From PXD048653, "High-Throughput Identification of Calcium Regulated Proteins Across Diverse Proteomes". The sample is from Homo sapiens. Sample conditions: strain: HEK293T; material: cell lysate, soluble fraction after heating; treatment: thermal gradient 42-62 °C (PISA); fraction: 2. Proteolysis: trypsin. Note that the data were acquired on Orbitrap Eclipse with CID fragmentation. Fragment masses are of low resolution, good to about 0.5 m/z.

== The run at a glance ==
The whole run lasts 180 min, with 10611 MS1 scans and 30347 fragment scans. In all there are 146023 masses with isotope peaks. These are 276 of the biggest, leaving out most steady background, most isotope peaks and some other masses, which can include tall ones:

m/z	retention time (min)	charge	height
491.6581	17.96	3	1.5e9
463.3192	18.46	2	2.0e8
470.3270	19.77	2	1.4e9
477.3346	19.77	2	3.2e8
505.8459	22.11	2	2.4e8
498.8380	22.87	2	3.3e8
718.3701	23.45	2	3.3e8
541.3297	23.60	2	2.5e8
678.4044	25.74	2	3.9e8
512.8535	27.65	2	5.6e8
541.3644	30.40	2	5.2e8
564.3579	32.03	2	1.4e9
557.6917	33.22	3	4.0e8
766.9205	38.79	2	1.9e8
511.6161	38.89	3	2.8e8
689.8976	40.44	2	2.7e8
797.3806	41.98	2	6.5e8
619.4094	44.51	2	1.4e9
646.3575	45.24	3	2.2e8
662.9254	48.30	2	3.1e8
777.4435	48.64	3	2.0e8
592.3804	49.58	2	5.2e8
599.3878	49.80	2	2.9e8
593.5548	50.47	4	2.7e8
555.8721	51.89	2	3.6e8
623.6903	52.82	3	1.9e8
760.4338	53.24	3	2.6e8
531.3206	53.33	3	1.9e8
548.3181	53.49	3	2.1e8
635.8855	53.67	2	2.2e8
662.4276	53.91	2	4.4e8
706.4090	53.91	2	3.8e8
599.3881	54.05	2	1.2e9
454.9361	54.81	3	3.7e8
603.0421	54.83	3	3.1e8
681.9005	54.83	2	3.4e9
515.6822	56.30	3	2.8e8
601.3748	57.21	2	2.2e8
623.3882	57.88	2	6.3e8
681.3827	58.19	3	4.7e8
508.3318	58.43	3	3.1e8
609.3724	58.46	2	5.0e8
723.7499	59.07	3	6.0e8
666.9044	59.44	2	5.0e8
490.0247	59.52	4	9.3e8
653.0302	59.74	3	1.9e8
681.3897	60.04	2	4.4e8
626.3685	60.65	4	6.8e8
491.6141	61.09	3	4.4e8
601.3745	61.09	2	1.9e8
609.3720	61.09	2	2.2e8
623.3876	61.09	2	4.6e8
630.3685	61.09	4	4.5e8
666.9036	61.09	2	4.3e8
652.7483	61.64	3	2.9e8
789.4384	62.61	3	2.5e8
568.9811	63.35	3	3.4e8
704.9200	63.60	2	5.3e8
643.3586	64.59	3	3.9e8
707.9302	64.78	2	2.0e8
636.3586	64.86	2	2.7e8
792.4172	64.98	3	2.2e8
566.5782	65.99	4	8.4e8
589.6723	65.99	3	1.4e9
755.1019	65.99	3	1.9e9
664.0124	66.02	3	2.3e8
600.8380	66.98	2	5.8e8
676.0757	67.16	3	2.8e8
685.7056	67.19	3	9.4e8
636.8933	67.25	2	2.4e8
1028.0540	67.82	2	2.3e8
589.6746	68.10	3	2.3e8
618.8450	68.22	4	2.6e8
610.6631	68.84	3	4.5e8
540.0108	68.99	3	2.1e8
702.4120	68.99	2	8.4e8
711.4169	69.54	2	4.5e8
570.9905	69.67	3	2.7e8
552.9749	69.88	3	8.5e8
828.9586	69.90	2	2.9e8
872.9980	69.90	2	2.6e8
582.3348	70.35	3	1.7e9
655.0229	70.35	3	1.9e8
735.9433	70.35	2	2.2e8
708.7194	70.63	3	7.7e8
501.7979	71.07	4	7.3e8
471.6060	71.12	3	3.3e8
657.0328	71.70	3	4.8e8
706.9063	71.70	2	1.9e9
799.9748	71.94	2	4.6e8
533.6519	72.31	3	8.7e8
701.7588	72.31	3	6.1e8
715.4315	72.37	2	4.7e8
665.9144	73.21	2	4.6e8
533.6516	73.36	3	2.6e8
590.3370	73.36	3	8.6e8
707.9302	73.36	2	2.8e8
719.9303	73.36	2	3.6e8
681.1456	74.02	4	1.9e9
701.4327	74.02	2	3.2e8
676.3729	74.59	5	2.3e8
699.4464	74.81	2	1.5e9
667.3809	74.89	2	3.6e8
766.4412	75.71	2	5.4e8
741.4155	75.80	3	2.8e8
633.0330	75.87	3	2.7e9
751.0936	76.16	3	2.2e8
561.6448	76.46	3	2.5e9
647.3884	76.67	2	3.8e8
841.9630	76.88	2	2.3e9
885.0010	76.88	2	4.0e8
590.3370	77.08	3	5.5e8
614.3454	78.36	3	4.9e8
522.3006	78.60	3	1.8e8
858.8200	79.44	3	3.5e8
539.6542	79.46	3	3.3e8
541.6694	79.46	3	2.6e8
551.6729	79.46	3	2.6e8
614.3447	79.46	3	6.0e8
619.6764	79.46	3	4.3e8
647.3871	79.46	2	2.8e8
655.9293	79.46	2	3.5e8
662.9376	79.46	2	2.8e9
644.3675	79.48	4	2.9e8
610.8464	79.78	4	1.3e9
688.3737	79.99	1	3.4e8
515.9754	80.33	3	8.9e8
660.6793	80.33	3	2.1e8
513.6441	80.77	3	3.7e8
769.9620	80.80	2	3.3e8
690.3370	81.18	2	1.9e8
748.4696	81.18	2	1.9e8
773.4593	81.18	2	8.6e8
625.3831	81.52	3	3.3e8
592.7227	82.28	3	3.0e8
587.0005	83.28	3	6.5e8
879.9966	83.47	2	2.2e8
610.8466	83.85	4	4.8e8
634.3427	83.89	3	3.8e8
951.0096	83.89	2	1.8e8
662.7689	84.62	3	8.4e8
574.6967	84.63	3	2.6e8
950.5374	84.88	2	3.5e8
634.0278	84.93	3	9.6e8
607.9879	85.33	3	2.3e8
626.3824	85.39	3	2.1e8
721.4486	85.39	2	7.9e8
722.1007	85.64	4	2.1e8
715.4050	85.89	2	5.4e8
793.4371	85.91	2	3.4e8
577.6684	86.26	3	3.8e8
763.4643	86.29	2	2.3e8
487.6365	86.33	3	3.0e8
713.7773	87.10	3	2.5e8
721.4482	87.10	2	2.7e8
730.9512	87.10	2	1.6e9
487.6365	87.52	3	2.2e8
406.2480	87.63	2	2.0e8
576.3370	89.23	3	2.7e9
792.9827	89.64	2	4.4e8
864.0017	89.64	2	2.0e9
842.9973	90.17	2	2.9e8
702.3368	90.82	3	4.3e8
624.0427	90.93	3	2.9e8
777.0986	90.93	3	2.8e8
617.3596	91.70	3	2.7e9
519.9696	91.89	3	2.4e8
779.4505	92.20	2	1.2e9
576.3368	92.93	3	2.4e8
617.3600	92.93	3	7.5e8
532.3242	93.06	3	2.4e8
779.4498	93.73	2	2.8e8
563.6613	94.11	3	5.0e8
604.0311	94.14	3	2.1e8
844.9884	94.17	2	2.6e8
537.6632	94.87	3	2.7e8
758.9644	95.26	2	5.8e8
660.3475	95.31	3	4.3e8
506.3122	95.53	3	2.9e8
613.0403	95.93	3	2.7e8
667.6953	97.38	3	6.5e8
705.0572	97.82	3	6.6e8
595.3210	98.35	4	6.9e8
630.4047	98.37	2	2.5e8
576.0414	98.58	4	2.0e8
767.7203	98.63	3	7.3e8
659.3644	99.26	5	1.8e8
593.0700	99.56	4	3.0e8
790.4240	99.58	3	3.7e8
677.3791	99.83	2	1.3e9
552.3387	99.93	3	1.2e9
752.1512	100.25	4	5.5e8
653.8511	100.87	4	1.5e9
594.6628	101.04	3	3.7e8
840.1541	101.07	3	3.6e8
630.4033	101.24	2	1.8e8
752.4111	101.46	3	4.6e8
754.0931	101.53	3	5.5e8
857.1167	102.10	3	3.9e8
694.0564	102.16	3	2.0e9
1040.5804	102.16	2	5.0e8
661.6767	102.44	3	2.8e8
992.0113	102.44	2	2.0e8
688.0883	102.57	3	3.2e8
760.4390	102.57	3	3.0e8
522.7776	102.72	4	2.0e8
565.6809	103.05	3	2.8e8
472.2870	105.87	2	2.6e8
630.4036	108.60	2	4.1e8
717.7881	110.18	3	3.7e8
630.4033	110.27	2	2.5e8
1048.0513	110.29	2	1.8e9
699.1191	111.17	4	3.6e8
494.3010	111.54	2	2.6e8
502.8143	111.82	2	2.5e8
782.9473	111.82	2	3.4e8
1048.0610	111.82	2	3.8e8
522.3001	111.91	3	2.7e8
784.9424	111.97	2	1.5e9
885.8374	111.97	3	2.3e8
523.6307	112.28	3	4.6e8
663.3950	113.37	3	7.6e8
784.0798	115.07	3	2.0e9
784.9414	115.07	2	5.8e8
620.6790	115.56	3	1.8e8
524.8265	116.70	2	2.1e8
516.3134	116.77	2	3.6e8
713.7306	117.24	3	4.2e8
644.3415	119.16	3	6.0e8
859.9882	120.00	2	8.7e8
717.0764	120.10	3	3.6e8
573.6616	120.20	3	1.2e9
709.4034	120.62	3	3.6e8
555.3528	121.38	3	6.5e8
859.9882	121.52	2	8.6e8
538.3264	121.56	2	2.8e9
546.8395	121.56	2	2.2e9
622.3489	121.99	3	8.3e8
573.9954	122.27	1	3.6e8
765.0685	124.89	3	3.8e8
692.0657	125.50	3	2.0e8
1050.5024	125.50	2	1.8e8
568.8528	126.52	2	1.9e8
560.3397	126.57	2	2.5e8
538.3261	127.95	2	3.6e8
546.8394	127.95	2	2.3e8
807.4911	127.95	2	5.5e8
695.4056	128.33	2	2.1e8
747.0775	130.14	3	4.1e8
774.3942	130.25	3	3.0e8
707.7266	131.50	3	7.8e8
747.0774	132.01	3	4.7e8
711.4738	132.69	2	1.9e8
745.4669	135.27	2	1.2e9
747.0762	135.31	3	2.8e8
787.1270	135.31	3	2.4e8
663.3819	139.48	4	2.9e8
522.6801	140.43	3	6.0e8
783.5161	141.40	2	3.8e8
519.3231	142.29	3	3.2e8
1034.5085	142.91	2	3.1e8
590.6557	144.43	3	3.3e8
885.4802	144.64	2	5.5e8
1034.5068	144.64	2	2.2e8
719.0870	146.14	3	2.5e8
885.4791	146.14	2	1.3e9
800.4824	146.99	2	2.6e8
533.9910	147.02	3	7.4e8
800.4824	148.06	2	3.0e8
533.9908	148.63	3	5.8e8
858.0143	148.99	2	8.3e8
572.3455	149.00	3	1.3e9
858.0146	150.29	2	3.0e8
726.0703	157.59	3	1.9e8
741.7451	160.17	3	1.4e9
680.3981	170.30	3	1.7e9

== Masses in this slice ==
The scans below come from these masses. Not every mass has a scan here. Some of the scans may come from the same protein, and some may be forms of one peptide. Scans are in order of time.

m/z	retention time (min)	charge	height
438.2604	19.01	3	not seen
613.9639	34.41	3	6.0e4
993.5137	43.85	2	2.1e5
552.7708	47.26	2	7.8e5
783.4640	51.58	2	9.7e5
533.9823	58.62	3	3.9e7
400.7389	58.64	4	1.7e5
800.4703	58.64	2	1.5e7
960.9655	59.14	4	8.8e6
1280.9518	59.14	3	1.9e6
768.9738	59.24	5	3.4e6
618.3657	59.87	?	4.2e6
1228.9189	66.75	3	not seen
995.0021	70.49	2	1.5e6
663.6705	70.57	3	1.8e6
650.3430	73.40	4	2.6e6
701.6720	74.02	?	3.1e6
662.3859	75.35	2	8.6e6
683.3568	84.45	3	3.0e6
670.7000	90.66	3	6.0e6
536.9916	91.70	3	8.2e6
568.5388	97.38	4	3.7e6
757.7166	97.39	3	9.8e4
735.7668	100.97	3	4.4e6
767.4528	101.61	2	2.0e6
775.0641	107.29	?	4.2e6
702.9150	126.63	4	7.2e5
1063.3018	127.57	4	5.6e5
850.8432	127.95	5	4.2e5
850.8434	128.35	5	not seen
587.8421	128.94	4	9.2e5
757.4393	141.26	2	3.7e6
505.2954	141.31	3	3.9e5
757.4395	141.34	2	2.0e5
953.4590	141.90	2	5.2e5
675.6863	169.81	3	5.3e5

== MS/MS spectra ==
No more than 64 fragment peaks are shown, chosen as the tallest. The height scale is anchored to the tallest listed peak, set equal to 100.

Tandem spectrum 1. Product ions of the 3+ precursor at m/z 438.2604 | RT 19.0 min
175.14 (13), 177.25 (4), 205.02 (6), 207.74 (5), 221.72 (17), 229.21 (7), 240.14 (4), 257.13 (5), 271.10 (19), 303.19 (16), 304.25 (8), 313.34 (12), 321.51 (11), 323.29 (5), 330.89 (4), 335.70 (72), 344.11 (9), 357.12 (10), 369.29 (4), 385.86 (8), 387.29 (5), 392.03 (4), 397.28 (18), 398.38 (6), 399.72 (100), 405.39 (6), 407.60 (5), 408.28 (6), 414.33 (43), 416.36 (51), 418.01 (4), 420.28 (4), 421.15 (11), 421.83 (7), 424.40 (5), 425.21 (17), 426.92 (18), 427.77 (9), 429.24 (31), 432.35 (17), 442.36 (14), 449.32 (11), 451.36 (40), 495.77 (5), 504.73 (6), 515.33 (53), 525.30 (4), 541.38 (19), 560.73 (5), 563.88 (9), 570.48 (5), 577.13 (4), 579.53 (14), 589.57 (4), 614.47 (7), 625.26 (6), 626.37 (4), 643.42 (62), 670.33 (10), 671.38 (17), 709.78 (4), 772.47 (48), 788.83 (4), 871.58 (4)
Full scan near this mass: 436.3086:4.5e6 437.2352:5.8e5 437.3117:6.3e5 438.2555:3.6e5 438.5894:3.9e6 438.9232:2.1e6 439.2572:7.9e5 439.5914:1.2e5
Candidates:
1) [+304.2071]-HVEQVLQR	good, 95%
Marked peaks: 175.14 y(1)+ | 303.19 y(2)+ | 416.36 y(3)+ | 515.33 y(4)+ | 643.42 y(5)+ | 772.47 y(6)+ | 871.58 y(7)+ | 442.36 b(1)+ | 221.72 b(1)++ | 541.38 b(2)+ | 271.10 b(2)++ | 670.33 b(3)+ | 335.70 b(3)++ | 399.72 b(4)++ | 449.32 b(5)++ | 414.33 a(1)+ | 432.35 p-H2O+++

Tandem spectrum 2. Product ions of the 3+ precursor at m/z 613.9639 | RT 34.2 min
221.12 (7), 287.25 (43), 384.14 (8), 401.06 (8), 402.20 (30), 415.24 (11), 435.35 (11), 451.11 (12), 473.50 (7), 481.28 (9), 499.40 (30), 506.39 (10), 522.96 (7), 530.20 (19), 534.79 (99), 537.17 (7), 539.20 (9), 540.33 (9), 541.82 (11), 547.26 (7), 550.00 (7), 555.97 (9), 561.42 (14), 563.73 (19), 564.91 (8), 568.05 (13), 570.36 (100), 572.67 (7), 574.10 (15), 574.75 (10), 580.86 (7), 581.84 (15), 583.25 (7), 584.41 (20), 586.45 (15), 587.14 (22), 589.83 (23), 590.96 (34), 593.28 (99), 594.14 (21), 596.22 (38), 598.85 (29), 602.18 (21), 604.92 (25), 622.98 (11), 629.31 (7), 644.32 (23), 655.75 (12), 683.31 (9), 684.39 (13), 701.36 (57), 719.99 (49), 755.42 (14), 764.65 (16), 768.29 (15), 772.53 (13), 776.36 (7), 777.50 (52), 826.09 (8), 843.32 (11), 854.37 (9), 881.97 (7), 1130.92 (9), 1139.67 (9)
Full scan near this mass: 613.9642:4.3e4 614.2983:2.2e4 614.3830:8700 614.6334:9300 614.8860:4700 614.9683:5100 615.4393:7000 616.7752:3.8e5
Candidates:
1) [+304.2071]-SYLSGGAGAAGGGGADPGN	firm, 99%
Marked peaks: 287.25 y(3)+ | 402.20 y(4)+ | 530.20 y(6)+ | 587.14 y(7)+ | 644.32 y(8)+ | 701.36 y(9)+ | 843.32 y(11)+ | 755.42 b(4)+ | 534.79 b(9)++ | 1139.67 b(10)+ | 570.36 b(10)++ | 598.85 b(11)++ | 655.75 b(13)++ | 684.39 b(14)++ | 719.99 b(15)++ | 777.50 b(16)++ | 826.09 b(17)++ | 854.37 b(18)++ | 384.14 y(4)-H2O+ | 683.31 y(9)-H2O+ | 561.42 b(10)-H2O++ | 589.83 b(11)-H2O++

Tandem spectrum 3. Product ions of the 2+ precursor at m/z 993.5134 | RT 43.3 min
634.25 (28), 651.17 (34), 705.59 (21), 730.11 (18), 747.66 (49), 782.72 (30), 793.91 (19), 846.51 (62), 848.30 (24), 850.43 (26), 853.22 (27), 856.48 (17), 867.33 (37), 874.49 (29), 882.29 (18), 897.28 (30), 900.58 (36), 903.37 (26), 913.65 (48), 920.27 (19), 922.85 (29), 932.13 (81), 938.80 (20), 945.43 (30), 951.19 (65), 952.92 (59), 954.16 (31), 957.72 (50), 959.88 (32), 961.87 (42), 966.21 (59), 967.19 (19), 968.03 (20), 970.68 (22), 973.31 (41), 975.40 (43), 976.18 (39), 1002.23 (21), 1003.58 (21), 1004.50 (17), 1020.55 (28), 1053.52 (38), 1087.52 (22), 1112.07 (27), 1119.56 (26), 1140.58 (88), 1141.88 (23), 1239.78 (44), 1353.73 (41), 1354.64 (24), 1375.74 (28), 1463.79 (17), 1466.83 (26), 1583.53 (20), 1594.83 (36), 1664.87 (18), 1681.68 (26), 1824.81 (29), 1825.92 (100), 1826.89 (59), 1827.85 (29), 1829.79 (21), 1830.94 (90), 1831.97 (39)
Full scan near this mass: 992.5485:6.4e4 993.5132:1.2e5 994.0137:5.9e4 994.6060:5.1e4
Candidates:
1) [+304.2071]-SQLNVSSVSEQNAYR	firm, 99%
Marked peaks: 651.17 y(5)+ | 867.33 y(7)+ | 966.21 y(8)+ | 1053.52 y(9)+ | 1140.58 y(10)+ | 1239.78 y(11)+ | 1353.73 y(12)+ | 1466.83 y(13)+ | 1594.83 y(14)+ | 747.66 b(4)+ | 846.51 b(5)+ | 1020.55 b(7)+ | 1119.56 b(8)+ | 1463.79 b(11)+ | 634.25 y(5)-NH3+ | 850.43 y(7)-NH3+ | 1003.58 b(7)-NH3+ | 967.19 y(8)+ isotope | 1004.50 b(7)-NH3+ isotope | 1354.64 y(12)+ isotope

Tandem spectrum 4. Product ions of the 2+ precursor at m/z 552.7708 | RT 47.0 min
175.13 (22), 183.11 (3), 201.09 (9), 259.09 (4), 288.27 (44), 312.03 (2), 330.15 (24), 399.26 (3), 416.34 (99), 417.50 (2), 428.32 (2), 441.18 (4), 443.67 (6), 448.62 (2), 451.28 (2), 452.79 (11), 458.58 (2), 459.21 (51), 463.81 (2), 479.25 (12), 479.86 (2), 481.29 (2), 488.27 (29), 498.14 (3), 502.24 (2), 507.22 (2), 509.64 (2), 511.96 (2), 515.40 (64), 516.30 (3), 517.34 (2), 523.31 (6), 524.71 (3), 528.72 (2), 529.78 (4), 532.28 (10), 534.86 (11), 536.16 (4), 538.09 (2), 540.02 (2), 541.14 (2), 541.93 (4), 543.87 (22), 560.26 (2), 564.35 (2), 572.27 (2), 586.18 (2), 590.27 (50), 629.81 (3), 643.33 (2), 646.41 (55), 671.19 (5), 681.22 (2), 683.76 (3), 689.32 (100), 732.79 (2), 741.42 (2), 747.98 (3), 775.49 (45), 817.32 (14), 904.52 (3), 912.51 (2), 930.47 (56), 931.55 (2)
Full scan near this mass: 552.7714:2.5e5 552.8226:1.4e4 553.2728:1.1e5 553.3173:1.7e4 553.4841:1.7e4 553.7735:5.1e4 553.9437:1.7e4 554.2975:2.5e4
Candidates:
1) [+42.0106]-SAEEMVQIR	firm, 99%
Marked peaks: 175.13 y(1)+ | 288.27 y(2)+ | 416.34 y(3)+ | 515.40 y(4)+ | 646.41 y(5)+ | 775.49 y(6)+ | 904.52 y(7)+ | 452.79 y(7)++ | 488.27 y(8)++ | 201.09 b(2)+ | 330.15 b(3)+ | 459.21 b(4)+ | 590.27 b(5)+ | 689.32 b(6)+ | 817.32 b(7)+ | 930.47 b(8)+ | 399.26 y(3)-NH3+ | 479.25 y(8)-H2O++ | 183.11 b(2)-H2O+ | 441.18 b(4)-H2O+ | 912.51 b(8)-H2O+ | 543.87 p-H2O++ | 417.50 y(3)+ isotope | 516.30 y(4)+ isotope | 931.55 b(8)+ isotope

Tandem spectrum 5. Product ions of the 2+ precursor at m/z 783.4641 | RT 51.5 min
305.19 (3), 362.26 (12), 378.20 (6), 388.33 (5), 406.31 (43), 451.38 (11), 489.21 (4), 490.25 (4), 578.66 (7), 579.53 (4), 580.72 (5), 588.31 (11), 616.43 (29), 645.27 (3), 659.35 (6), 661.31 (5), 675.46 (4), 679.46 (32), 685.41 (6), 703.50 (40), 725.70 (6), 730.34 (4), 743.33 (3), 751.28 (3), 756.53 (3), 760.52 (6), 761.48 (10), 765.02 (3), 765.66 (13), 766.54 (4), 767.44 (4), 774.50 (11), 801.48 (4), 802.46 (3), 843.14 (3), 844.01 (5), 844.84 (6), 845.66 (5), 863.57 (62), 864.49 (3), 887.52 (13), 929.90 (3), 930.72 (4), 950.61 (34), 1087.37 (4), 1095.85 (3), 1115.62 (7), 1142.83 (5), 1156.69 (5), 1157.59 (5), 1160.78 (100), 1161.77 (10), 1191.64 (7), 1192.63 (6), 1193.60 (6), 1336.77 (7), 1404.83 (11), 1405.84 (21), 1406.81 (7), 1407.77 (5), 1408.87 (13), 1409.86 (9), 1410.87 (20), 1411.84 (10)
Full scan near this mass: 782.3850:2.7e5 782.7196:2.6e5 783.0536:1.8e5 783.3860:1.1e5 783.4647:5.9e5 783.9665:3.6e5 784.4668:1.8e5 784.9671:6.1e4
Candidates:
1) [+304.2071]-TPLSPSPMK[+304.2071]	firm, 99%
Marked peaks: 451.38 y(1)+ | 679.46 y(3)+ | 863.57 y(5)+ | 950.61 y(6)+ | 1160.78 y(8)+ | 406.31 b(1)+ | 616.43 b(3)+ | 703.50 b(4)+ | 887.52 b(6)+ | 1115.62 b(8)+ | 685.41 b(4)-H2O+ | 588.31 a(3)+ | 675.46 a(4)+ | 774.50 p-H2O++ | 864.49 y(5)+ isotope | 1161.77 y(8)+ isotope

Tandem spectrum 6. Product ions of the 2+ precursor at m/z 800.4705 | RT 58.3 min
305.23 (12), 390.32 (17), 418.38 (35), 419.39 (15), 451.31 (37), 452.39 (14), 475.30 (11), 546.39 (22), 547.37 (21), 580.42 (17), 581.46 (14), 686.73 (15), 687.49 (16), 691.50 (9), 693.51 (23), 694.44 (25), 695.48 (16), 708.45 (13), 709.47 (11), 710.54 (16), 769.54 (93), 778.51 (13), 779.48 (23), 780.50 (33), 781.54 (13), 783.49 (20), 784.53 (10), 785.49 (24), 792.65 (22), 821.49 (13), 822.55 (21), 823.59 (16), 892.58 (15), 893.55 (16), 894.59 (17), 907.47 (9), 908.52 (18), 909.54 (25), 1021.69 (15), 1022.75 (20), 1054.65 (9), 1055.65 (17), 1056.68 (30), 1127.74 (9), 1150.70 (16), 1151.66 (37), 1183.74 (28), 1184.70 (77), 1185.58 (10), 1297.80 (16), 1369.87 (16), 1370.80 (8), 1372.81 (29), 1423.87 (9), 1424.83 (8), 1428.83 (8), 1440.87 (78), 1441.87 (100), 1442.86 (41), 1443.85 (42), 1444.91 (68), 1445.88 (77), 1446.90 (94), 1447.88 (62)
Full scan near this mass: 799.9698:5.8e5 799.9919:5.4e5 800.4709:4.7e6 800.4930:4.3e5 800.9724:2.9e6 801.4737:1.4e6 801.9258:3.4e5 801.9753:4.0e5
Candidates:
1) [+304.2071]-LGAFQAQEK[+304.2071]	good, 90%
Marked peaks: 451.31 y(1)+ | 580.42 y(2)+ | 708.45 y(3)+ | 779.48 y(4)+ | 907.47 y(5)+ | 1054.65 y(6)+ | 418.38 b(1)+ | 475.30 b(2)+ | 546.39 b(3)+ | 693.51 b(4)+ | 821.49 b(5)+ | 892.58 b(6)+ | 691.50 y(3)-NH3+ | 390.32 a(1)+ | 452.39 y(1)+ isotope

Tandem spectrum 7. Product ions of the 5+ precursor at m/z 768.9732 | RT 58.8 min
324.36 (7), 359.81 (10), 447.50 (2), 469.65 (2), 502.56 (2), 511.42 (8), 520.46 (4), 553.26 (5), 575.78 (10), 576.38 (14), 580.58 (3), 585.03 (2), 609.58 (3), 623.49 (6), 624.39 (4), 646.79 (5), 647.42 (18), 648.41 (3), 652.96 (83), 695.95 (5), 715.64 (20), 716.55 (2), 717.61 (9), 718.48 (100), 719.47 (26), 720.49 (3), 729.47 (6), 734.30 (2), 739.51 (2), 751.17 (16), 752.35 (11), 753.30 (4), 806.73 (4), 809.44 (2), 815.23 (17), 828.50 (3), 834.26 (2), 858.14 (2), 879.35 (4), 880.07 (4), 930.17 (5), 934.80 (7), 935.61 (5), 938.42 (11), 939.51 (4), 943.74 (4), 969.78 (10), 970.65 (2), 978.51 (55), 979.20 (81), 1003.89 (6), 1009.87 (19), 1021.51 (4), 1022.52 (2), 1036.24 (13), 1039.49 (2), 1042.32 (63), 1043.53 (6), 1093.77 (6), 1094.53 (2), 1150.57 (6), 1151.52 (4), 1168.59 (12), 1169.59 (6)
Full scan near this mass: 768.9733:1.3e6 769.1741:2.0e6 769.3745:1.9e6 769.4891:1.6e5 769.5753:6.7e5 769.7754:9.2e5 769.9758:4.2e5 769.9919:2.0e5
Candidates:
1) [+304.2071]-AAEAAPPTQEAQGETEPTEQAPDALEQAADTSRR	good, 90%
Marked peaks: 715.64 y(13)++ | 751.17 y(14)++ | 930.17 y(17)++ | 978.51 y(18)++ | 652.96 y(18)+++ | 1093.77 y(20)++ | 1009.87 y(28)+++ | 447.50 b(2)+ | 576.38 b(3)+ | 647.42 b(4)+ | 718.48 b(5)+ | 359.81 b(5)++ | 969.78 y(18)-H2O++ | 815.23 y(15)++ or b(6)+ | 1042.32 b(18)++ or y(29)+++ | 648.41 b(4)+ isotope | 719.47 b(5)+ isotope

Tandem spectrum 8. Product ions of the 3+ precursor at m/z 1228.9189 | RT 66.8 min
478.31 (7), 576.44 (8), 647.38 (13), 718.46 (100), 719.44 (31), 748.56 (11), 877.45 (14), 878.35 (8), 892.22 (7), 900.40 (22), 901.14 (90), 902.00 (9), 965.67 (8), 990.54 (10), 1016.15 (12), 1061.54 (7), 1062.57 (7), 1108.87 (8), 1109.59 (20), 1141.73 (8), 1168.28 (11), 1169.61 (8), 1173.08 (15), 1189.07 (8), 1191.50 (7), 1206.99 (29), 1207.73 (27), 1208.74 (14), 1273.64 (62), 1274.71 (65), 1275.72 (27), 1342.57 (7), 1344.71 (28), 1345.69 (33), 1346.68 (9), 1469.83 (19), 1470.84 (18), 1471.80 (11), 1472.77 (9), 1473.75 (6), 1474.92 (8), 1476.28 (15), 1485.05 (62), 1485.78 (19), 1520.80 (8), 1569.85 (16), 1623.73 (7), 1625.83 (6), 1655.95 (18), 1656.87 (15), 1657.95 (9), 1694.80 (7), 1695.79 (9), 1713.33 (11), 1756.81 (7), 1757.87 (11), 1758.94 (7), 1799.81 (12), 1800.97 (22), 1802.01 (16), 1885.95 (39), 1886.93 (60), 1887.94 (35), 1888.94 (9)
Compared with scan 7, this peptide measures about 156.09 Da lighter. Recurring here: that scan's b(3)+, b(4)+ and b(5)+. Moved by the same mass, divided by the ion's charge: that scan's y(18)++ to 900.40 (y(17)++ here).
Candidates:
1) [+304.2071]-AAEAAPPTQEAQGETEPTEQAPDALEQAADTSR	firm, 99%
Marked peaks: 478.31 y(4)+ | 748.56 y(7)+ | 877.45 y(8)+ | 990.54 y(9)+ | 1061.54 y(10)+ | 1273.64 y(12)+ | 1344.71 y(13)+ | 1472.77 y(14)+ | 1799.81 y(17)+ | 900.40 y(17)++ | 1108.87 y(21)++ | 576.44 b(3)+ | 647.38 b(4)+ | 718.46 b(5)+ | 1141.73 b(9)+ | 1469.83 b(12)+ | 1655.95 b(14)+ | 1756.81 b(15)+ | 1885.95 b(16)+ | 1206.99 b(21)++ | 719.44 b(5)+ isotope | 878.35 y(8)+ isotope | 1470.84 b(12)+ isotope | 1473.75 y(14)+ isotope | 1656.87 b(14)+ isotope

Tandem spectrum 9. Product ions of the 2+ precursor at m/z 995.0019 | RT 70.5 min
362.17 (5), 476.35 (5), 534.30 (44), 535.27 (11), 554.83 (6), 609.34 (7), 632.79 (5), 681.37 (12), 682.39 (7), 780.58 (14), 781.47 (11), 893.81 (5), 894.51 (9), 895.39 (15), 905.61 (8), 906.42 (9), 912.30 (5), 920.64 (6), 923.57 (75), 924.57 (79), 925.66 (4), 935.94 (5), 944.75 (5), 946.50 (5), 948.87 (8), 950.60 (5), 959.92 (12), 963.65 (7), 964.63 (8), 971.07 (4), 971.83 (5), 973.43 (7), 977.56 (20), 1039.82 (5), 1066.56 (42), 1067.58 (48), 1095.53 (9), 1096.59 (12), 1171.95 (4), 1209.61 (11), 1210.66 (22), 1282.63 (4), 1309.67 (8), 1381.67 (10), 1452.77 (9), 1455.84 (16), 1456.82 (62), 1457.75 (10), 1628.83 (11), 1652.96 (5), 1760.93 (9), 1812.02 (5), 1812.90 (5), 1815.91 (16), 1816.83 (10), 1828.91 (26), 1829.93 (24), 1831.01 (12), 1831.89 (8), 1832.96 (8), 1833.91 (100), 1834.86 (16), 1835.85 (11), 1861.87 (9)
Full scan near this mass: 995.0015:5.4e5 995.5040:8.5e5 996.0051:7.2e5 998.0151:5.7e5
Candidates:
1) [+304.2071]-GGDFVNGDGTGVASIYR	good, 90%
Marked peaks: 609.34 y(5)+ | 923.57 y(9)+ | 1095.53 y(11)+ | 1209.61 y(12)+ | 1455.84 y(14)+ | 362.17 b(1)+ | 534.30 b(3)+ | 681.37 b(4)+ | 780.58 b(5)+ | 894.51 b(6)+ | 1066.56 b(8)+ | 905.61 y(9)-H2O+ | 906.42 y(9)-NH3+ | 535.27 b(3)+ isotope | 682.39 b(4)+ isotope

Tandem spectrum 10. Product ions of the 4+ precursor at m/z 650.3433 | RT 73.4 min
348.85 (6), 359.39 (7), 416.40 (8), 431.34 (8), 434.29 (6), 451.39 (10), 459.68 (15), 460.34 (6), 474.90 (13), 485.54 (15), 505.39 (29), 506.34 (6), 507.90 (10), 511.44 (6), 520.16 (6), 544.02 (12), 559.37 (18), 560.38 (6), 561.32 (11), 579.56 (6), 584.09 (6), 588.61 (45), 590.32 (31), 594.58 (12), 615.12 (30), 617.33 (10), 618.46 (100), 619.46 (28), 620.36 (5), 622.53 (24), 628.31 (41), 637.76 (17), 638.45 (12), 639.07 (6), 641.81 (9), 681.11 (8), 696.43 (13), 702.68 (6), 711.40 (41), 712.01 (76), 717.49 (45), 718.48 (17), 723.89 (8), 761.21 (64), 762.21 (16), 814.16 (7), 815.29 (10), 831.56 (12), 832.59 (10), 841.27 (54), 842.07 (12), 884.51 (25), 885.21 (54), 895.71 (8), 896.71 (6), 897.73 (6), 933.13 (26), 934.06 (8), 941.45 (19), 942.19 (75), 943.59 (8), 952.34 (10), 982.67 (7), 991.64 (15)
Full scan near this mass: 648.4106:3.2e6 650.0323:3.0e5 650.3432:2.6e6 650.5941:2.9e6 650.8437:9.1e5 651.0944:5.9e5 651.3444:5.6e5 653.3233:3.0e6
Candidates:
1) [+304.2071]-EAIVNSC[+57.0215]VFVHQTLHQANAR	firm, 99%
Marked peaks: 431.34 y(4)+ | 559.37 y(5)+ | 696.43 y(6)+ | 348.85 y(6)++ | 588.61 y(10)++ | 637.76 y(11)++ | 711.40 y(12)++ | 474.90 y(12)+++ | 761.21 y(13)++ | 507.90 y(13)+++ | 841.27 y(14)++ | 561.32 y(14)+++ | 884.51 y(15)++ | 941.45 y(16)++ | 628.31 y(16)+++ | 434.29 b(1)+ | 505.39 b(2)+ | 618.46 b(3)+ | 717.49 b(4)+ | 831.56 b(5)+ | 895.71 b(13)++ | 952.34 b(14)++ | 590.32 a(3)+ or y(15)+++ | 506.34 b(2)+ isotope | 560.38 y(5)+ isotope | 619.46 b(3)+ isotope | 718.48 b(4)+ isotope

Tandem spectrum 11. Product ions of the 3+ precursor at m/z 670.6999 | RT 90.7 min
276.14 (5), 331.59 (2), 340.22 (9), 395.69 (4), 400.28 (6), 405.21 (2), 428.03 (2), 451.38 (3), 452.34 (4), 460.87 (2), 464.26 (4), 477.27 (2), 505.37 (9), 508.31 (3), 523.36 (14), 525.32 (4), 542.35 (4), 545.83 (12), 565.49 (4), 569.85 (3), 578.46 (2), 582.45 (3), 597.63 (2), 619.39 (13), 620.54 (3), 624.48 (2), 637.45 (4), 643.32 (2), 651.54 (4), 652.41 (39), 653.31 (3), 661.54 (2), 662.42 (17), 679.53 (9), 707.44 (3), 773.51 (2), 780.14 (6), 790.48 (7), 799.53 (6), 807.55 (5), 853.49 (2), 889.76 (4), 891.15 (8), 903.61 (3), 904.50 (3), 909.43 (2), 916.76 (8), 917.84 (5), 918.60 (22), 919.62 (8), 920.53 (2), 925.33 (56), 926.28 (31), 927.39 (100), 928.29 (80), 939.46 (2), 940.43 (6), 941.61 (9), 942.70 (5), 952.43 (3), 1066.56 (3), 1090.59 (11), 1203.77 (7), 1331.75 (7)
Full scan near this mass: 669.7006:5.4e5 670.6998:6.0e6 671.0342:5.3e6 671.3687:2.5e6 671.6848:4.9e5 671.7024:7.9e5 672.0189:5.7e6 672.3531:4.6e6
Candidates:
1) [+304.2071]-FAEFQYLQPGPPRR	firm, 99%
Marked peaks: 525.32 y(4)+ | 582.45 y(5)+ | 679.53 y(6)+ | 340.22 y(6)++ | 807.55 y(7)+ | 460.87 y(8)++ | 542.35 y(9)++ | 780.14 y(13)++ | 452.34 b(1)+ | 523.36 b(2)+ | 652.41 b(3)+ | 799.53 b(4)+ | 927.39 b(5)+ | 1090.59 b(6)+ | 545.83 b(6)++ | 1203.77 b(7)+ | 1331.75 b(8)+ | 918.60 b(13)++ | 508.31 y(4)-NH3+ | 662.42 y(6)-NH3+ | 790.48 y(7)-NH3+ | 903.61 y(8)-NH3+ | 505.37 b(2)-H2O+ | 624.48 a(3)+ | 653.31 b(3)+ isotope

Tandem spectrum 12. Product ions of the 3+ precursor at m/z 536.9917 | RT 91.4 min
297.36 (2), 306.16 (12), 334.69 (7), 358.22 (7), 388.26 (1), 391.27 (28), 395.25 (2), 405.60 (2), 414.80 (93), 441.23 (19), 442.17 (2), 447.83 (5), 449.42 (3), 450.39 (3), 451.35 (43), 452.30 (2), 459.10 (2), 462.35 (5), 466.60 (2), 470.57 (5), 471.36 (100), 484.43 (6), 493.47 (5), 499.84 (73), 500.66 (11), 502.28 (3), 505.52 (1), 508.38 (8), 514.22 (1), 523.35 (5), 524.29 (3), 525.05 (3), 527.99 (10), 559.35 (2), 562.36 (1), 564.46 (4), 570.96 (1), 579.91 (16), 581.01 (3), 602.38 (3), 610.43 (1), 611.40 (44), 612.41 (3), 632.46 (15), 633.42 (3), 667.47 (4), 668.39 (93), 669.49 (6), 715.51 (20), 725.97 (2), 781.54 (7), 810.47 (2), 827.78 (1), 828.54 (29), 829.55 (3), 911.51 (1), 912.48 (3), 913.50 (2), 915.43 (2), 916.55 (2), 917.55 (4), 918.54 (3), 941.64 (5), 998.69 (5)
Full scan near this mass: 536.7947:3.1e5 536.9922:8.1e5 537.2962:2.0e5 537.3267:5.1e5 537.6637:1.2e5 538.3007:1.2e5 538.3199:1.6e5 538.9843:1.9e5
Candidates:
1) [+304.2071]-APEILLGC[+57.0215]K[+304.2071]	firm, 99%
Marked peaks: 451.35 y(1)+ | 611.40 y(2)+ | 306.16 y(2)++ | 668.39 y(3)+ | 334.69 y(3)++ | 781.54 y(4)+ | 391.27 y(4)++ | 447.83 y(5)++ | 602.38 b(3)+ | 715.51 b(4)+ | 358.22 b(4)++ | 828.54 b(5)+ | 414.80 b(5)++ | 941.64 b(6)+ | 471.36 b(6)++ | 998.69 b(7)+ | 499.84 b(7)++ | 579.91 b(8)++ | 462.35 b(6)-H2O++ | 452.30 y(1)+ isotope | 612.41 y(2)+ isotope | 669.49 y(3)+ isotope | 829.55 b(5)+ isotope

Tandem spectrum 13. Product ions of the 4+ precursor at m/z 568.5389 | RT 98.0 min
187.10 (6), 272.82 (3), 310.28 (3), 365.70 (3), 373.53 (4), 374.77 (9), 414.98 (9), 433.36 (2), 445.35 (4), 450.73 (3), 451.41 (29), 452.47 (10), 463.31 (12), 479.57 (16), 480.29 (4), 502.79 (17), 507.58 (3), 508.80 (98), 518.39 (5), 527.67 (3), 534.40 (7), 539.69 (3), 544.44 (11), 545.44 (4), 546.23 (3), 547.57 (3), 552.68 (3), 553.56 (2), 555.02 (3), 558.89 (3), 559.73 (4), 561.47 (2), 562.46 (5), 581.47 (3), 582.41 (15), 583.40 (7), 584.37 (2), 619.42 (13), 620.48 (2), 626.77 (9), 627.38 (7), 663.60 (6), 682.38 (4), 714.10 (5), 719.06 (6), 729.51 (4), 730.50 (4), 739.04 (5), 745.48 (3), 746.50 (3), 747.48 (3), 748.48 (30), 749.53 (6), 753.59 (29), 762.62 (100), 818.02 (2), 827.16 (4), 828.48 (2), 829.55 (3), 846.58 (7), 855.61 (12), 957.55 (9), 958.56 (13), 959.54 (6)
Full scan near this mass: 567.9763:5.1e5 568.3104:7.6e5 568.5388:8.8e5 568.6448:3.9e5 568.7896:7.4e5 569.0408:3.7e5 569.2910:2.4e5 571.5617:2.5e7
Candidates:
1) [+304.2071]-GTVGEPTYDAEFQHFLR	good, 90%
Marked peaks: 663.60 y(10)++ | 714.10 y(11)++ | 762.62 y(12)++ | 508.80 y(12)+++ | 827.16 y(13)++ | 855.61 y(14)++ | 463.31 b(2)+ | 562.46 b(3)+ | 619.42 b(4)+ | 748.48 b(5)+ | 374.77 b(5)++ | 958.56 y(7)-H2O+ | 753.59 y(12)-H2O++ | 445.35 b(2)-H2O+ | 544.44 b(3)-H2O+ | 534.40 a(3)+ | 545.44 b(3)-H2O+ isotope | 620.48 b(4)+ isotope | 749.53 b(5)+ isotope

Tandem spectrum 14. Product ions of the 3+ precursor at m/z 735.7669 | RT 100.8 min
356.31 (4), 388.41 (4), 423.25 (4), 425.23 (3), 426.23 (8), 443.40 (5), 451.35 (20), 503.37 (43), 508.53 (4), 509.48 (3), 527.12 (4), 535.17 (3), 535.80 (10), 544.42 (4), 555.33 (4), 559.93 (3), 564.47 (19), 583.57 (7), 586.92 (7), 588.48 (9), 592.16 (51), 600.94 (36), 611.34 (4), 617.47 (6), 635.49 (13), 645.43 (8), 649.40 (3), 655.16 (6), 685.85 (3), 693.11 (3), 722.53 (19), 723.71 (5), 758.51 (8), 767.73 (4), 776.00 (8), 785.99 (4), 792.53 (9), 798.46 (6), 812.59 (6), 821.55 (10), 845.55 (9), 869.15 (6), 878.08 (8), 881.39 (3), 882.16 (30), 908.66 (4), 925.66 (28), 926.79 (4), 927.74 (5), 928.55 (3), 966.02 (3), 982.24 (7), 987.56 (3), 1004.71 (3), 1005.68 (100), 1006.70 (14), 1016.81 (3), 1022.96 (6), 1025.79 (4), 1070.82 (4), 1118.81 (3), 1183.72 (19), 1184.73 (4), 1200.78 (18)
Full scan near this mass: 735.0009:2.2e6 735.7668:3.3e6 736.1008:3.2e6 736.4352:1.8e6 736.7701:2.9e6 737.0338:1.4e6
Candidates:
1) QNISPDK[+304.2071]IPWSALK[+304.2071]	firm, 99%
Marked peaks: 451.35 y(1)+ | 564.47 y(2)+ | 635.49 y(3)+ | 722.53 y(4)+ | 908.66 y(5)+ | 1005.68 y(6)+ | 503.37 y(6)++ | 1118.81 y(7)+ | 559.93 y(7)++ | 882.16 y(10)++ | 588.48 y(10)+++ | 925.66 y(11)++ | 982.24 y(12)++ | 356.31 b(3)+ | 443.40 b(4)+ | 544.42 b(7)++ | 1200.78 b(8)+ | 600.94 b(8)++ | 785.99 b(11)++ | 821.55 b(12)++ | 878.08 b(13)++ | 425.23 b(4)-H2O+ | 426.23 b(4)-NH3+ | 1183.72 b(8)-NH3+ | 592.16 b(8)-H2O++ | 723.71 y(4)+ isotope | 1006.70 y(6)+ isotope | 1184.73 b(8)-NH3+ isotope

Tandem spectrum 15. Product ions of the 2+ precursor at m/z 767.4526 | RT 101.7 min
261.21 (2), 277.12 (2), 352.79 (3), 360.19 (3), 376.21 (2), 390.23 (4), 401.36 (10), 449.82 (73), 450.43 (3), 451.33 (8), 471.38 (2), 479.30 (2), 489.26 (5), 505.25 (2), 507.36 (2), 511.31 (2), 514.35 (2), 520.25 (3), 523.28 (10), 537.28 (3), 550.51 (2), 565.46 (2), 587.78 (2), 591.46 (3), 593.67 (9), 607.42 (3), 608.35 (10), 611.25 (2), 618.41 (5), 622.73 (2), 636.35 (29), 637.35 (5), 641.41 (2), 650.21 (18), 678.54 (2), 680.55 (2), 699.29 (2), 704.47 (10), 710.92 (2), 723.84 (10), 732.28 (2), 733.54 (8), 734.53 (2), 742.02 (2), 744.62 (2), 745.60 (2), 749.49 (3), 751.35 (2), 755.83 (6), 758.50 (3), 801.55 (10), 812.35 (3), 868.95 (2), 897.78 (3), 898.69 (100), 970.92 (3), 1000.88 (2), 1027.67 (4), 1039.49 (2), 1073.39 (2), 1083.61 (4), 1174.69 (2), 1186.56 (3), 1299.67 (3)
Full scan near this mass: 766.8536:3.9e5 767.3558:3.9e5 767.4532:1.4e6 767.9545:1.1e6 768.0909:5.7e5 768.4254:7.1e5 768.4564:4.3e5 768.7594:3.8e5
Candidates:
1) IFVFEPPPGVK[+304.2071]	firm, 99%
Marked peaks: 451.33 y(1)+ | 550.51 y(2)+ | 607.42 y(3)+ | 704.47 y(4)+ | 801.55 y(5)+ | 401.36 y(5)++ | 898.69 y(6)+ | 449.82 y(6)++ | 1027.67 y(7)+ | 514.35 y(7)++ | 1174.69 y(8)+ | 587.78 y(8)++ | 261.21 b(2)+ | 360.19 b(3)+ | 507.36 b(4)+ | 636.35 b(5)+ | 733.54 b(6)+ | 1083.61 b(10)+ | 489.26 b(4)-H2O+ | 618.41 b(5)-H2O+ | 608.35 a(5)+ | 758.50 p-H2O++ | 734.53 b(6)+ isotope

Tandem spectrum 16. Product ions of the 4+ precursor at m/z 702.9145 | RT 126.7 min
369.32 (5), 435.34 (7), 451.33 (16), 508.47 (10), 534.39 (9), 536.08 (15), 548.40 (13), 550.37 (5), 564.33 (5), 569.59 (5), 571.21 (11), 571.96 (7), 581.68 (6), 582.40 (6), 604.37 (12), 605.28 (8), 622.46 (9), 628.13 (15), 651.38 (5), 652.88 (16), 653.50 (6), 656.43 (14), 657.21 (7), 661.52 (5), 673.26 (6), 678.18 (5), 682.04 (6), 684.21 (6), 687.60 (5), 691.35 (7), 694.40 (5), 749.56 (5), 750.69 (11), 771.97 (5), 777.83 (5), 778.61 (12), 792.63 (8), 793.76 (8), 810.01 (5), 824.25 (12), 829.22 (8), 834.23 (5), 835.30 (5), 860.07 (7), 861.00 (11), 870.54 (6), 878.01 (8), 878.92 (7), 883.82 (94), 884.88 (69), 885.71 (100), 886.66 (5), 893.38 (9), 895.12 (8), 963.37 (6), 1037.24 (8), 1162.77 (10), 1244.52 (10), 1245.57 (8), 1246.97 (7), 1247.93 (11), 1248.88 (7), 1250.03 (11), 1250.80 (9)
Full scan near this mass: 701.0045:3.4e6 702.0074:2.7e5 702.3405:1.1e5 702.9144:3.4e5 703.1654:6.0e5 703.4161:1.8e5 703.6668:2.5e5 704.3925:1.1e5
Candidates:
1) [+304.2071]-K[+304.2071]FGEAIGMGFPVK[+304.2071]VPYR	firm, 99%
Marked peaks: 435.34 y(3)+ | 534.39 y(4)+ | 1162.77 y(7)+ | 684.21 y(9)++ | 749.56 y(10)++ | 963.37 y(15)++ | 369.32 b(1)++ | 536.08 b(4)++ | 628.13 b(6)++ | 656.43 b(7)++ | 750.69 b(9)++ | 824.25 b(10)++

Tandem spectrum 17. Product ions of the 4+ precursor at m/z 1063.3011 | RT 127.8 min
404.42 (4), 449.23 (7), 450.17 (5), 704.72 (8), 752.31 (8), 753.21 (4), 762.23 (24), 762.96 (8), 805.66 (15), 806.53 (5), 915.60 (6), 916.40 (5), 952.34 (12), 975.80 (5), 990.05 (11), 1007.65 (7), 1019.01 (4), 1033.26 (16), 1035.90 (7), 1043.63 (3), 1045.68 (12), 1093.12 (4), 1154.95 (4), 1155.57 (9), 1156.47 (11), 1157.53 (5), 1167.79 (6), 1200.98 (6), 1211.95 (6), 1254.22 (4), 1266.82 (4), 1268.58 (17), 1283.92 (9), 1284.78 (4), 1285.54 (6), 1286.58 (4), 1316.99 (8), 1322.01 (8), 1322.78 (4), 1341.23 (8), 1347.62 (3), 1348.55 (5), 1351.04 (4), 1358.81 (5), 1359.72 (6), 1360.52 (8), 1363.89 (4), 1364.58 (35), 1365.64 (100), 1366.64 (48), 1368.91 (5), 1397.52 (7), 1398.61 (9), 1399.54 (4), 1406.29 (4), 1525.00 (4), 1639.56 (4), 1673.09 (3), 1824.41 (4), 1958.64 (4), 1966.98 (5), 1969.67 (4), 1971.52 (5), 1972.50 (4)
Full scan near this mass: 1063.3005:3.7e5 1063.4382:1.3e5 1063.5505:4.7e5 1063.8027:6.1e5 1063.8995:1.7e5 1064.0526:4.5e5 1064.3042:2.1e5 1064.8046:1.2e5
Candidates:
1) [+304.2071]-VLC[+57.0215]QGLK[+304.2071]DSPC[+57.0215]QLEALK[+304.2071]LESC[+57.0215]GVTSDNC[+57.0215]R	firm, 99%
Marked peaks: 449.23 y(3)+ | 752.31 y(6)+ | 1155.57 y(10)+ | 1397.52 y(12)+ | 915.60 y(13)++ | 1007.65 y(15)++ | 1364.58 y(21)++ | 404.42 b(1)+ | 704.72 b(7)++ | 762.23 b(8)++ | 1154.95 b(15)++ | 952.34 b(17)+++ | 1958.64 b(27)++ | 1045.68 b(13)-H2O++ | 805.66 b(9)++ or b(4)+ | 753.21 y(6)+ isotope

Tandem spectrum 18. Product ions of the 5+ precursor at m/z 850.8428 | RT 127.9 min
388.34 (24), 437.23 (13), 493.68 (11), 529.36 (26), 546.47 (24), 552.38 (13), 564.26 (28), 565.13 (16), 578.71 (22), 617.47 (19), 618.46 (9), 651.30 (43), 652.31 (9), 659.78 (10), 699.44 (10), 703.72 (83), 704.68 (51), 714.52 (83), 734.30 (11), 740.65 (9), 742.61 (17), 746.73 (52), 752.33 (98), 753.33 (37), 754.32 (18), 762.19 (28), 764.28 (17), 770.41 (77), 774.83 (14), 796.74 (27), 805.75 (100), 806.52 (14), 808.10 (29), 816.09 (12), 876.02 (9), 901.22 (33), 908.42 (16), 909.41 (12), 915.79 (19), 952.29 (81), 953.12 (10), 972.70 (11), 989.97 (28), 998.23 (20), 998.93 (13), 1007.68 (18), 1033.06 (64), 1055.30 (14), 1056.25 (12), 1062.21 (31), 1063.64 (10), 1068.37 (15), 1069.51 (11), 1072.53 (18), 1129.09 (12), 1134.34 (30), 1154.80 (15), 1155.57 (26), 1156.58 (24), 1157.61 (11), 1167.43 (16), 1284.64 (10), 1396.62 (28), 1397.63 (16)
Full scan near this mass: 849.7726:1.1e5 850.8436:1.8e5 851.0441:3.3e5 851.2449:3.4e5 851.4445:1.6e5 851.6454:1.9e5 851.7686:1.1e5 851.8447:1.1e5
The same neutral mass as scan 17, in a different charge state and at about the same time. Shared peaks include scan 17's b(8)++, b(15)++, b(17)+++, y(6)+, y(10)+, y(12)+ and y(15)++.
Candidates:
1) [+304.2071]-VLC[+57.0215]QGLK[+304.2071]DSPC[+57.0215]QLEALK[+304.2071]LESC[+57.0215]GVTSDNC[+57.0215]R	firm, 99%
Marked peaks: 564.26 y(4)+ | 651.30 y(5)+ | 752.33 y(6)+ | 908.42 y(8)+ | 1068.37 y(9)+ | 1155.57 y(10)+ | 1284.64 y(11)+ | 1397.63 y(12)+ | 699.44 y(12)++ | 1007.68 y(15)++ | 762.19 b(8)++ | 805.75 b(9)++ | 998.23 b(12)++ | 1154.80 b(15)++ | 952.29 b(17)+++ | 1033.06 b(19)+++ | 1134.34 b(22)+++ | 734.30 y(6)-H2O+ | 652.31 y(5)+ isotope | 753.33 y(6)+ isotope | 1069.51 y(9)+ isotope | 1156.58 y(10)+ isotope

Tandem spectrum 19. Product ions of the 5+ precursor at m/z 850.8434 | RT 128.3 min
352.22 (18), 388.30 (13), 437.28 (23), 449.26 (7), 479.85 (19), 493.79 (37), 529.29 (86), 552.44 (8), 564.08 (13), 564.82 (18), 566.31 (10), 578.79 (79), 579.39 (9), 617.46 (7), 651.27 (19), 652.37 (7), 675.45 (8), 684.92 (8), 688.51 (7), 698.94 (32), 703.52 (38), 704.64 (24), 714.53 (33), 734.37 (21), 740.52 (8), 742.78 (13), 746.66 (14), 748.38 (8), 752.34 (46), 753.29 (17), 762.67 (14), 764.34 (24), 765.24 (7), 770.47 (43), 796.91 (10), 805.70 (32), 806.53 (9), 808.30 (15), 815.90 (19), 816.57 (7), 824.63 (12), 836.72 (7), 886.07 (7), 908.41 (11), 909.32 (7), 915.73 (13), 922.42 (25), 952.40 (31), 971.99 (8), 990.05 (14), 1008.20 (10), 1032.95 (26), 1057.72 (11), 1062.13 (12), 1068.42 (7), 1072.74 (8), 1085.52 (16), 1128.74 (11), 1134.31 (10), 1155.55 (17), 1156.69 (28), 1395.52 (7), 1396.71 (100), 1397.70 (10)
Same precursor as scan 18 and at about the same time. Shared peaks include scan 18's b(19)+++, b(22)+++, y(4)+, y(5)+, y(6)+, y(8)+, y(9)+ and y(10)+.
Candidates:
1) [+304.2071]-VLC[+57.0215]QGLK[+304.2071]DSPC[+57.0215]QLEALK[+304.2071]LESC[+57.0215]GVTSDNC[+57.0215]R	firm, 99%
Marked peaks: 449.26 y(3)+ | 564.08 y(4)+ | 651.27 y(5)+ | 752.34 y(6)+ | 908.41 y(8)+ | 1068.42 y(9)+ | 1155.55 y(10)+ | 915.73 y(13)++ | 971.99 y(14)++ | 1128.74 y(17)++ | 1032.95 b(19)+++ | 1134.31 b(22)+++ | 734.37 y(6)-H2O+ | 805.70 b(9)++ or b(4)+ | 652.37 y(5)+ isotope | 753.29 y(6)+ isotope | 909.32 y(8)+ isotope

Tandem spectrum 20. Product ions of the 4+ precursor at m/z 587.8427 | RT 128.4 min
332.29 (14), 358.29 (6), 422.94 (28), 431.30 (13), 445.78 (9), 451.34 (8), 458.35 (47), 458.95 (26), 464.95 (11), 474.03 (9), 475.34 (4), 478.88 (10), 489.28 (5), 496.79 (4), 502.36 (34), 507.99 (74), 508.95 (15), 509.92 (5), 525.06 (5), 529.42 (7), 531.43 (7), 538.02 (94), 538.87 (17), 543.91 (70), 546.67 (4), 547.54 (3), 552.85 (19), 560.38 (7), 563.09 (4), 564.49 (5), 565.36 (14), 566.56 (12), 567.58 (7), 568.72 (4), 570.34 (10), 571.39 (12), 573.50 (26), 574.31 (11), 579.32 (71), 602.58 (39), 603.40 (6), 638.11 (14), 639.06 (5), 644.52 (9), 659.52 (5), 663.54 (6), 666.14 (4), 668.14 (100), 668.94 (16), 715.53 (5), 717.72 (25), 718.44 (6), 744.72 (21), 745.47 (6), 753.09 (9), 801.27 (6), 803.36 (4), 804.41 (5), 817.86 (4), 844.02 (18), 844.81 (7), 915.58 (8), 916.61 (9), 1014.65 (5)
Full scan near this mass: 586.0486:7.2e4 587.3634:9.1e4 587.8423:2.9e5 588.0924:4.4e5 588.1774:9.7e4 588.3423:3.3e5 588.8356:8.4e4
Candidates:
1) [+304.2071]-LILAEAVMEGRPTPDK[+304.2071]	firm, 99%
Marked peaks: 451.34 y(1)+ | 663.54 y(3)+ | 332.29 y(3)++ | 431.30 y(5)++ | 538.02 y(7)++ | 602.58 y(8)++ | 668.14 y(9)++ | 445.78 y(9)+++ | 717.72 y(10)++ | 478.88 y(10)+++ | 753.09 y(11)++ | 502.36 y(11)+++ | 531.43 b(2)+ | 644.52 b(3)+ | 715.53 b(4)+ | 915.58 b(6)+ | 458.35 b(6)++ | 1014.65 b(7)+ | 507.99 b(7)++ | 573.50 b(8)++ | 638.11 b(9)++ | 744.72 b(11)++

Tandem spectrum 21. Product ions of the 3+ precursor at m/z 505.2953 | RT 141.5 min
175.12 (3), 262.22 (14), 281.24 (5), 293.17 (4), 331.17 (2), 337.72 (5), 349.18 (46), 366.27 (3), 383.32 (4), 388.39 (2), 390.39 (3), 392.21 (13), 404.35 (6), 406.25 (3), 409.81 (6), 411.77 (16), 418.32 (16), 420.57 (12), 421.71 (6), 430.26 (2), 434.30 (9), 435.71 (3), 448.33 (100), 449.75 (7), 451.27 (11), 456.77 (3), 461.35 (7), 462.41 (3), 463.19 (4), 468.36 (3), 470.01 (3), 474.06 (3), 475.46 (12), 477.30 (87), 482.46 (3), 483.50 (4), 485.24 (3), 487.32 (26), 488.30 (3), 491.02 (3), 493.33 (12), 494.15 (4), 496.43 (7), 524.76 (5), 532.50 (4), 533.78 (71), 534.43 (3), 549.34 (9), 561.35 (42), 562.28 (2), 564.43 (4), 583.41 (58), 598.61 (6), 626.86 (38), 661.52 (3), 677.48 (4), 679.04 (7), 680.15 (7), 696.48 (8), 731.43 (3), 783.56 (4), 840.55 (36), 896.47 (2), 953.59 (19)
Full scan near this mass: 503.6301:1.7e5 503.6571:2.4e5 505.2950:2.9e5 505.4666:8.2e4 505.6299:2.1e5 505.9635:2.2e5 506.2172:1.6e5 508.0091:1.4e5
Candidates:
1) [+304.2071]-LMFSGLLVSSR	firm, 99%
Marked peaks: 175.12 y(1)+ | 262.22 y(2)+ | 349.18 y(3)+ | 448.33 y(4)+ | 561.35 y(5)+ | 281.24 y(5)++ | 337.72 y(6)++ | 731.43 y(7)+ | 366.27 y(7)++ | 409.81 y(8)++ | 483.50 y(9)++ | 418.32 b(1)+ | 549.34 b(2)+ | 696.48 b(3)+ | 783.56 b(4)+ | 392.21 b(4)++ | 840.55 b(5)+ | 420.57 b(5)++ | 953.59 b(6)+ | 477.30 b(6)++ | 533.78 b(7)++ | 583.41 b(8)++ | 626.86 b(9)++ | 331.17 y(3)-H2O+ | 430.26 y(4)-H2O+ | 411.77 b(5)-H2O++ | 390.39 a(1)+ | 562.28 y(5)+ isotope

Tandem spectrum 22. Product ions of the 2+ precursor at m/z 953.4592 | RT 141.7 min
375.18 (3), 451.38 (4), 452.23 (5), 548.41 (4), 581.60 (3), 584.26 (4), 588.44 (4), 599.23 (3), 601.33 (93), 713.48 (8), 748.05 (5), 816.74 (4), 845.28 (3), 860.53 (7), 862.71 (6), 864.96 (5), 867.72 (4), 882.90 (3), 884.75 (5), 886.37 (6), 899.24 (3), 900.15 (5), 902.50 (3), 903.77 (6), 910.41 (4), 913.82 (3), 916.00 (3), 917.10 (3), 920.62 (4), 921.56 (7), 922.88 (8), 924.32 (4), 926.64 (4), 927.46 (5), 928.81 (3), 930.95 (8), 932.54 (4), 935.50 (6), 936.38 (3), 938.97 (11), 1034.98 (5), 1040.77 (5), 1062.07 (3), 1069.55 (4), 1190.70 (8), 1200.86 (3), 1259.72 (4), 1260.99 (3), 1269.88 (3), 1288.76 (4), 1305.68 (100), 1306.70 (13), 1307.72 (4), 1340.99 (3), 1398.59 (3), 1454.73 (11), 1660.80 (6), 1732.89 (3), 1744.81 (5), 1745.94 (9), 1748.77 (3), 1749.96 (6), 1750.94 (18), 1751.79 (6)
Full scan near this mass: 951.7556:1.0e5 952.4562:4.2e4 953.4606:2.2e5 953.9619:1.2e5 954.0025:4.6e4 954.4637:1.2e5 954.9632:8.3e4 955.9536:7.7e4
Candidates:
1) [+304.2071]-FFNFC[+57.0215]GLDPEEAR	firm, 99%
Marked peaks: 375.18 y(3)+ | 601.33 y(5)+ | 1454.73 y(12)+ | 452.23 b(1)+ | 713.48 b(3)+ | 860.53 b(4)+ | 1190.70 b(7)+ | 1305.68 b(8)+ | 1660.80 b(11)+ | 584.26 y(5)-NH3+ | 1288.76 b(8)-NH3+ | 1306.70 b(8)+ isotope

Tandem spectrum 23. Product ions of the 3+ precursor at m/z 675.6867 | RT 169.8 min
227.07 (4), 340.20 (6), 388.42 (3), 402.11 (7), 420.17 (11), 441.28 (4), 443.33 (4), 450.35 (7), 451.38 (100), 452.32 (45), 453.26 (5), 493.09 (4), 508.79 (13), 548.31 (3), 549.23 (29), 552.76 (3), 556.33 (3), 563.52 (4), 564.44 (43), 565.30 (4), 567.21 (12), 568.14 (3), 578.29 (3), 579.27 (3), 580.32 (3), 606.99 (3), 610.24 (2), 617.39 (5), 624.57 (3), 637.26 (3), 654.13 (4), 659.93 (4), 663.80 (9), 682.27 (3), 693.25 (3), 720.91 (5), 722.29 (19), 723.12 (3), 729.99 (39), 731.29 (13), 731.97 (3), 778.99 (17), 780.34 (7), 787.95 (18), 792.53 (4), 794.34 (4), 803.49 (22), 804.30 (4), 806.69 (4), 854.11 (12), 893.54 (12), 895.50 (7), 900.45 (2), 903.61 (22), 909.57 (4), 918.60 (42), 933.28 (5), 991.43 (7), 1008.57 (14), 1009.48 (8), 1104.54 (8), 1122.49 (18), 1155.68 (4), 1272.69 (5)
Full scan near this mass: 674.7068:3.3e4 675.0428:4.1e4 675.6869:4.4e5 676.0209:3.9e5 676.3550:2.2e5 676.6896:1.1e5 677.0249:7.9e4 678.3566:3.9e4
Candidates:
1) [+42.0106]-M[+15.9949]ETFDPTELPELLK[+304.2071]	firm, 99%
Marked peaks: 451.38 y(1)+ | 564.44 y(2)+ | 806.69 y(4)+ | 903.61 y(5)+ | 508.79 y(6)++ | 729.99 y(10)++ | 803.49 y(11)++ | 854.11 y(12)++ | 918.60 y(13)++ | 420.17 b(3)+ | 567.21 b(4)+ | 682.27 b(5)+ | 1122.49 b(9)+ | 610.24 b(10)++ | 731.29 b(12)++ | 787.95 b(13)++ | 909.57 y(13)-H2O++ | 402.11 b(3)-H2O+ | 549.23 b(4)-H2O+ | 991.43 b(8)-H2O+ | 1104.54 b(9)-H2O+ | 552.76 b(9)-H2O++ | 722.29 b(12)-H2O++ | 778.99 b(13)-H2O++ | 565.30 y(2)+ isotope | 568.14 b(4)+ isotope

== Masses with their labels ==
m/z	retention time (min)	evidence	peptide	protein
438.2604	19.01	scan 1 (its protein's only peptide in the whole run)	[+304.2071]-HVEQVLQR	PTPN23 (rests on one peptide)
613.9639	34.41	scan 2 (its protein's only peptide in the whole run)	[+304.2071]-SYLSGGAGAAGGGGADPGN	YY1 (rests on one peptide)
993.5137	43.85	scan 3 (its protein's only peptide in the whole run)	[+304.2071]-SQLNVSSVSEQNAYR	ALKBH1 (rests on one peptide)
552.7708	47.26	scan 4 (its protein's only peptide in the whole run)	[+42.0106]-SAEEMVQIR	KLHL42 (rests on one peptide)
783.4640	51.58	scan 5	[+304.2071]-TPLSPSPMK[+304.2071]	SPECC1L
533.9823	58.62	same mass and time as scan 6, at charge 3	[+304.2071]-LGAFQAQEK[+304.2071]	PRIM1
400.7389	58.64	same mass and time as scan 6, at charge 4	[+304.2071]-LGAFQAQEK[+304.2071]	PRIM1
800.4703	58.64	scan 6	[+304.2071]-LGAFQAQEK[+304.2071]	PRIM1
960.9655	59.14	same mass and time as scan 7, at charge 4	[+304.2071]-AAEAAPPTQEAQGETEPTEQAPDALEQAADTSRR	CCAR2
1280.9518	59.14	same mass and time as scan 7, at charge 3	[+304.2071]-AAEAAPPTQEAQGETEPTEQAPDALEQAADTSRR	CCAR2
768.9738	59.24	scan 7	[+304.2071]-AAEAAPPTQEAQGETEPTEQAPDALEQAADTSRR	CCAR2
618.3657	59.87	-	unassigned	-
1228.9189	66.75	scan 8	[+304.2071]-AAEAAPPTQEAQGETEPTEQAPDALEQAADTSR	CCAR2
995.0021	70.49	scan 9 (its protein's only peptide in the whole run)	[+304.2071]-GGDFVNGDGTGVASIYR	PPIH (rests on one peptide)
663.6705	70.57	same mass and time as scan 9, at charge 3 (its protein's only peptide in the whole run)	[+304.2071]-GGDFVNGDGTGVASIYR	PPIH (rests on one peptide)
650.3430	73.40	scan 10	[+304.2071]-EAIVNSC[+57.0215]VFVHQTLHQANAR	DYNC1H1
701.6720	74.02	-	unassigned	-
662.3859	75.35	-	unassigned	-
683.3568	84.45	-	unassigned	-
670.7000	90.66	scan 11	[+304.2071]-FAEFQYLQPGPPRR	CCAR2
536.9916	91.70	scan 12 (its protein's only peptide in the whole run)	[+304.2071]-APEILLGC[+57.0215]K[+304.2071]	CDK2 (rests on one peptide)
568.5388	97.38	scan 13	[+304.2071]-GTVGEPTYDAEFQHFLR	DYNC1H1
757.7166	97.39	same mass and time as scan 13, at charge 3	[+304.2071]-GTVGEPTYDAEFQHFLR	DYNC1H1
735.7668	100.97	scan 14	QNISPDK[+304.2071]IPWSALK[+304.2071]	DYNC1H1
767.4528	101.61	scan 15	IFVFEPPPGVK[+304.2071]	DYNC1H1
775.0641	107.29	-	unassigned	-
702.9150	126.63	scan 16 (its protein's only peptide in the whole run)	[+304.2071]-K[+304.2071]FGEAIGMGFPVK[+304.2071]VPYR	GTF2I (rests on one peptide)
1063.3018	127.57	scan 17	[+304.2071]-VLC[+57.0215]QGLK[+304.2071]DSPC[+57.0215]QLEALK[+304.2071]LESC[+57.0215]GVTSDNC[+57.0215]R	RNH1
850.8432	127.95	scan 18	[+304.2071]-VLC[+57.0215]QGLK[+304.2071]DSPC[+57.0215]QLEALK[+304.2071]LESC[+57.0215]GVTSDNC[+57.0215]R	RNH1
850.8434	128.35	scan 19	[+304.2071]-VLC[+57.0215]QGLK[+304.2071]DSPC[+57.0215]QLEALK[+304.2071]LESC[+57.0215]GVTSDNC[+57.0215]R	RNH1
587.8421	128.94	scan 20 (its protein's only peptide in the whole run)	[+304.2071]-LILAEAVMEGRPTPDK[+304.2071]	CDK5RAP2 (rests on one peptide)
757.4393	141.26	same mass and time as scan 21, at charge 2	[+304.2071]-LMFSGLLVSSR	NCAPG
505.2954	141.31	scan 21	[+304.2071]-LMFSGLLVSSR	NCAPG
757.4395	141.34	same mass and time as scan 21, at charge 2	[+304.2071]-LMFSGLLVSSR	NCAPG
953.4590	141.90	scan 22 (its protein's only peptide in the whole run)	[+304.2071]-FFNFC[+57.0215]GLDPEEAR	FAM110A (rests on one peptide)
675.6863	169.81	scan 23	[+42.0106]-M[+15.9949]ETFDPTELPELLK[+304.2071]	PRIM1

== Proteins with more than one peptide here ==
- Scans 6 and 23: 2 peptides of DNA primase small subunit (PRIM1, P49642). These scans cover residues 1-14 and 96-104 of its 420 residues.
- Scans 7, 8 and 11: 3 peptides of Cell cycle and apoptosis regulator protein 2 (CCAR2, Q8N163). These scans cover residues 405-418 and 447-480 of its 923 residues.
- Scans 10, 13, 14 and 15: 4 peptides of Cytoplasmic dynein 1 heavy chain 1 (DYNC1H1, Q14204). These scans cover residues 3141-3160, 3894-3910, 4144-4154 and 4231-4244 of its 4646 residues.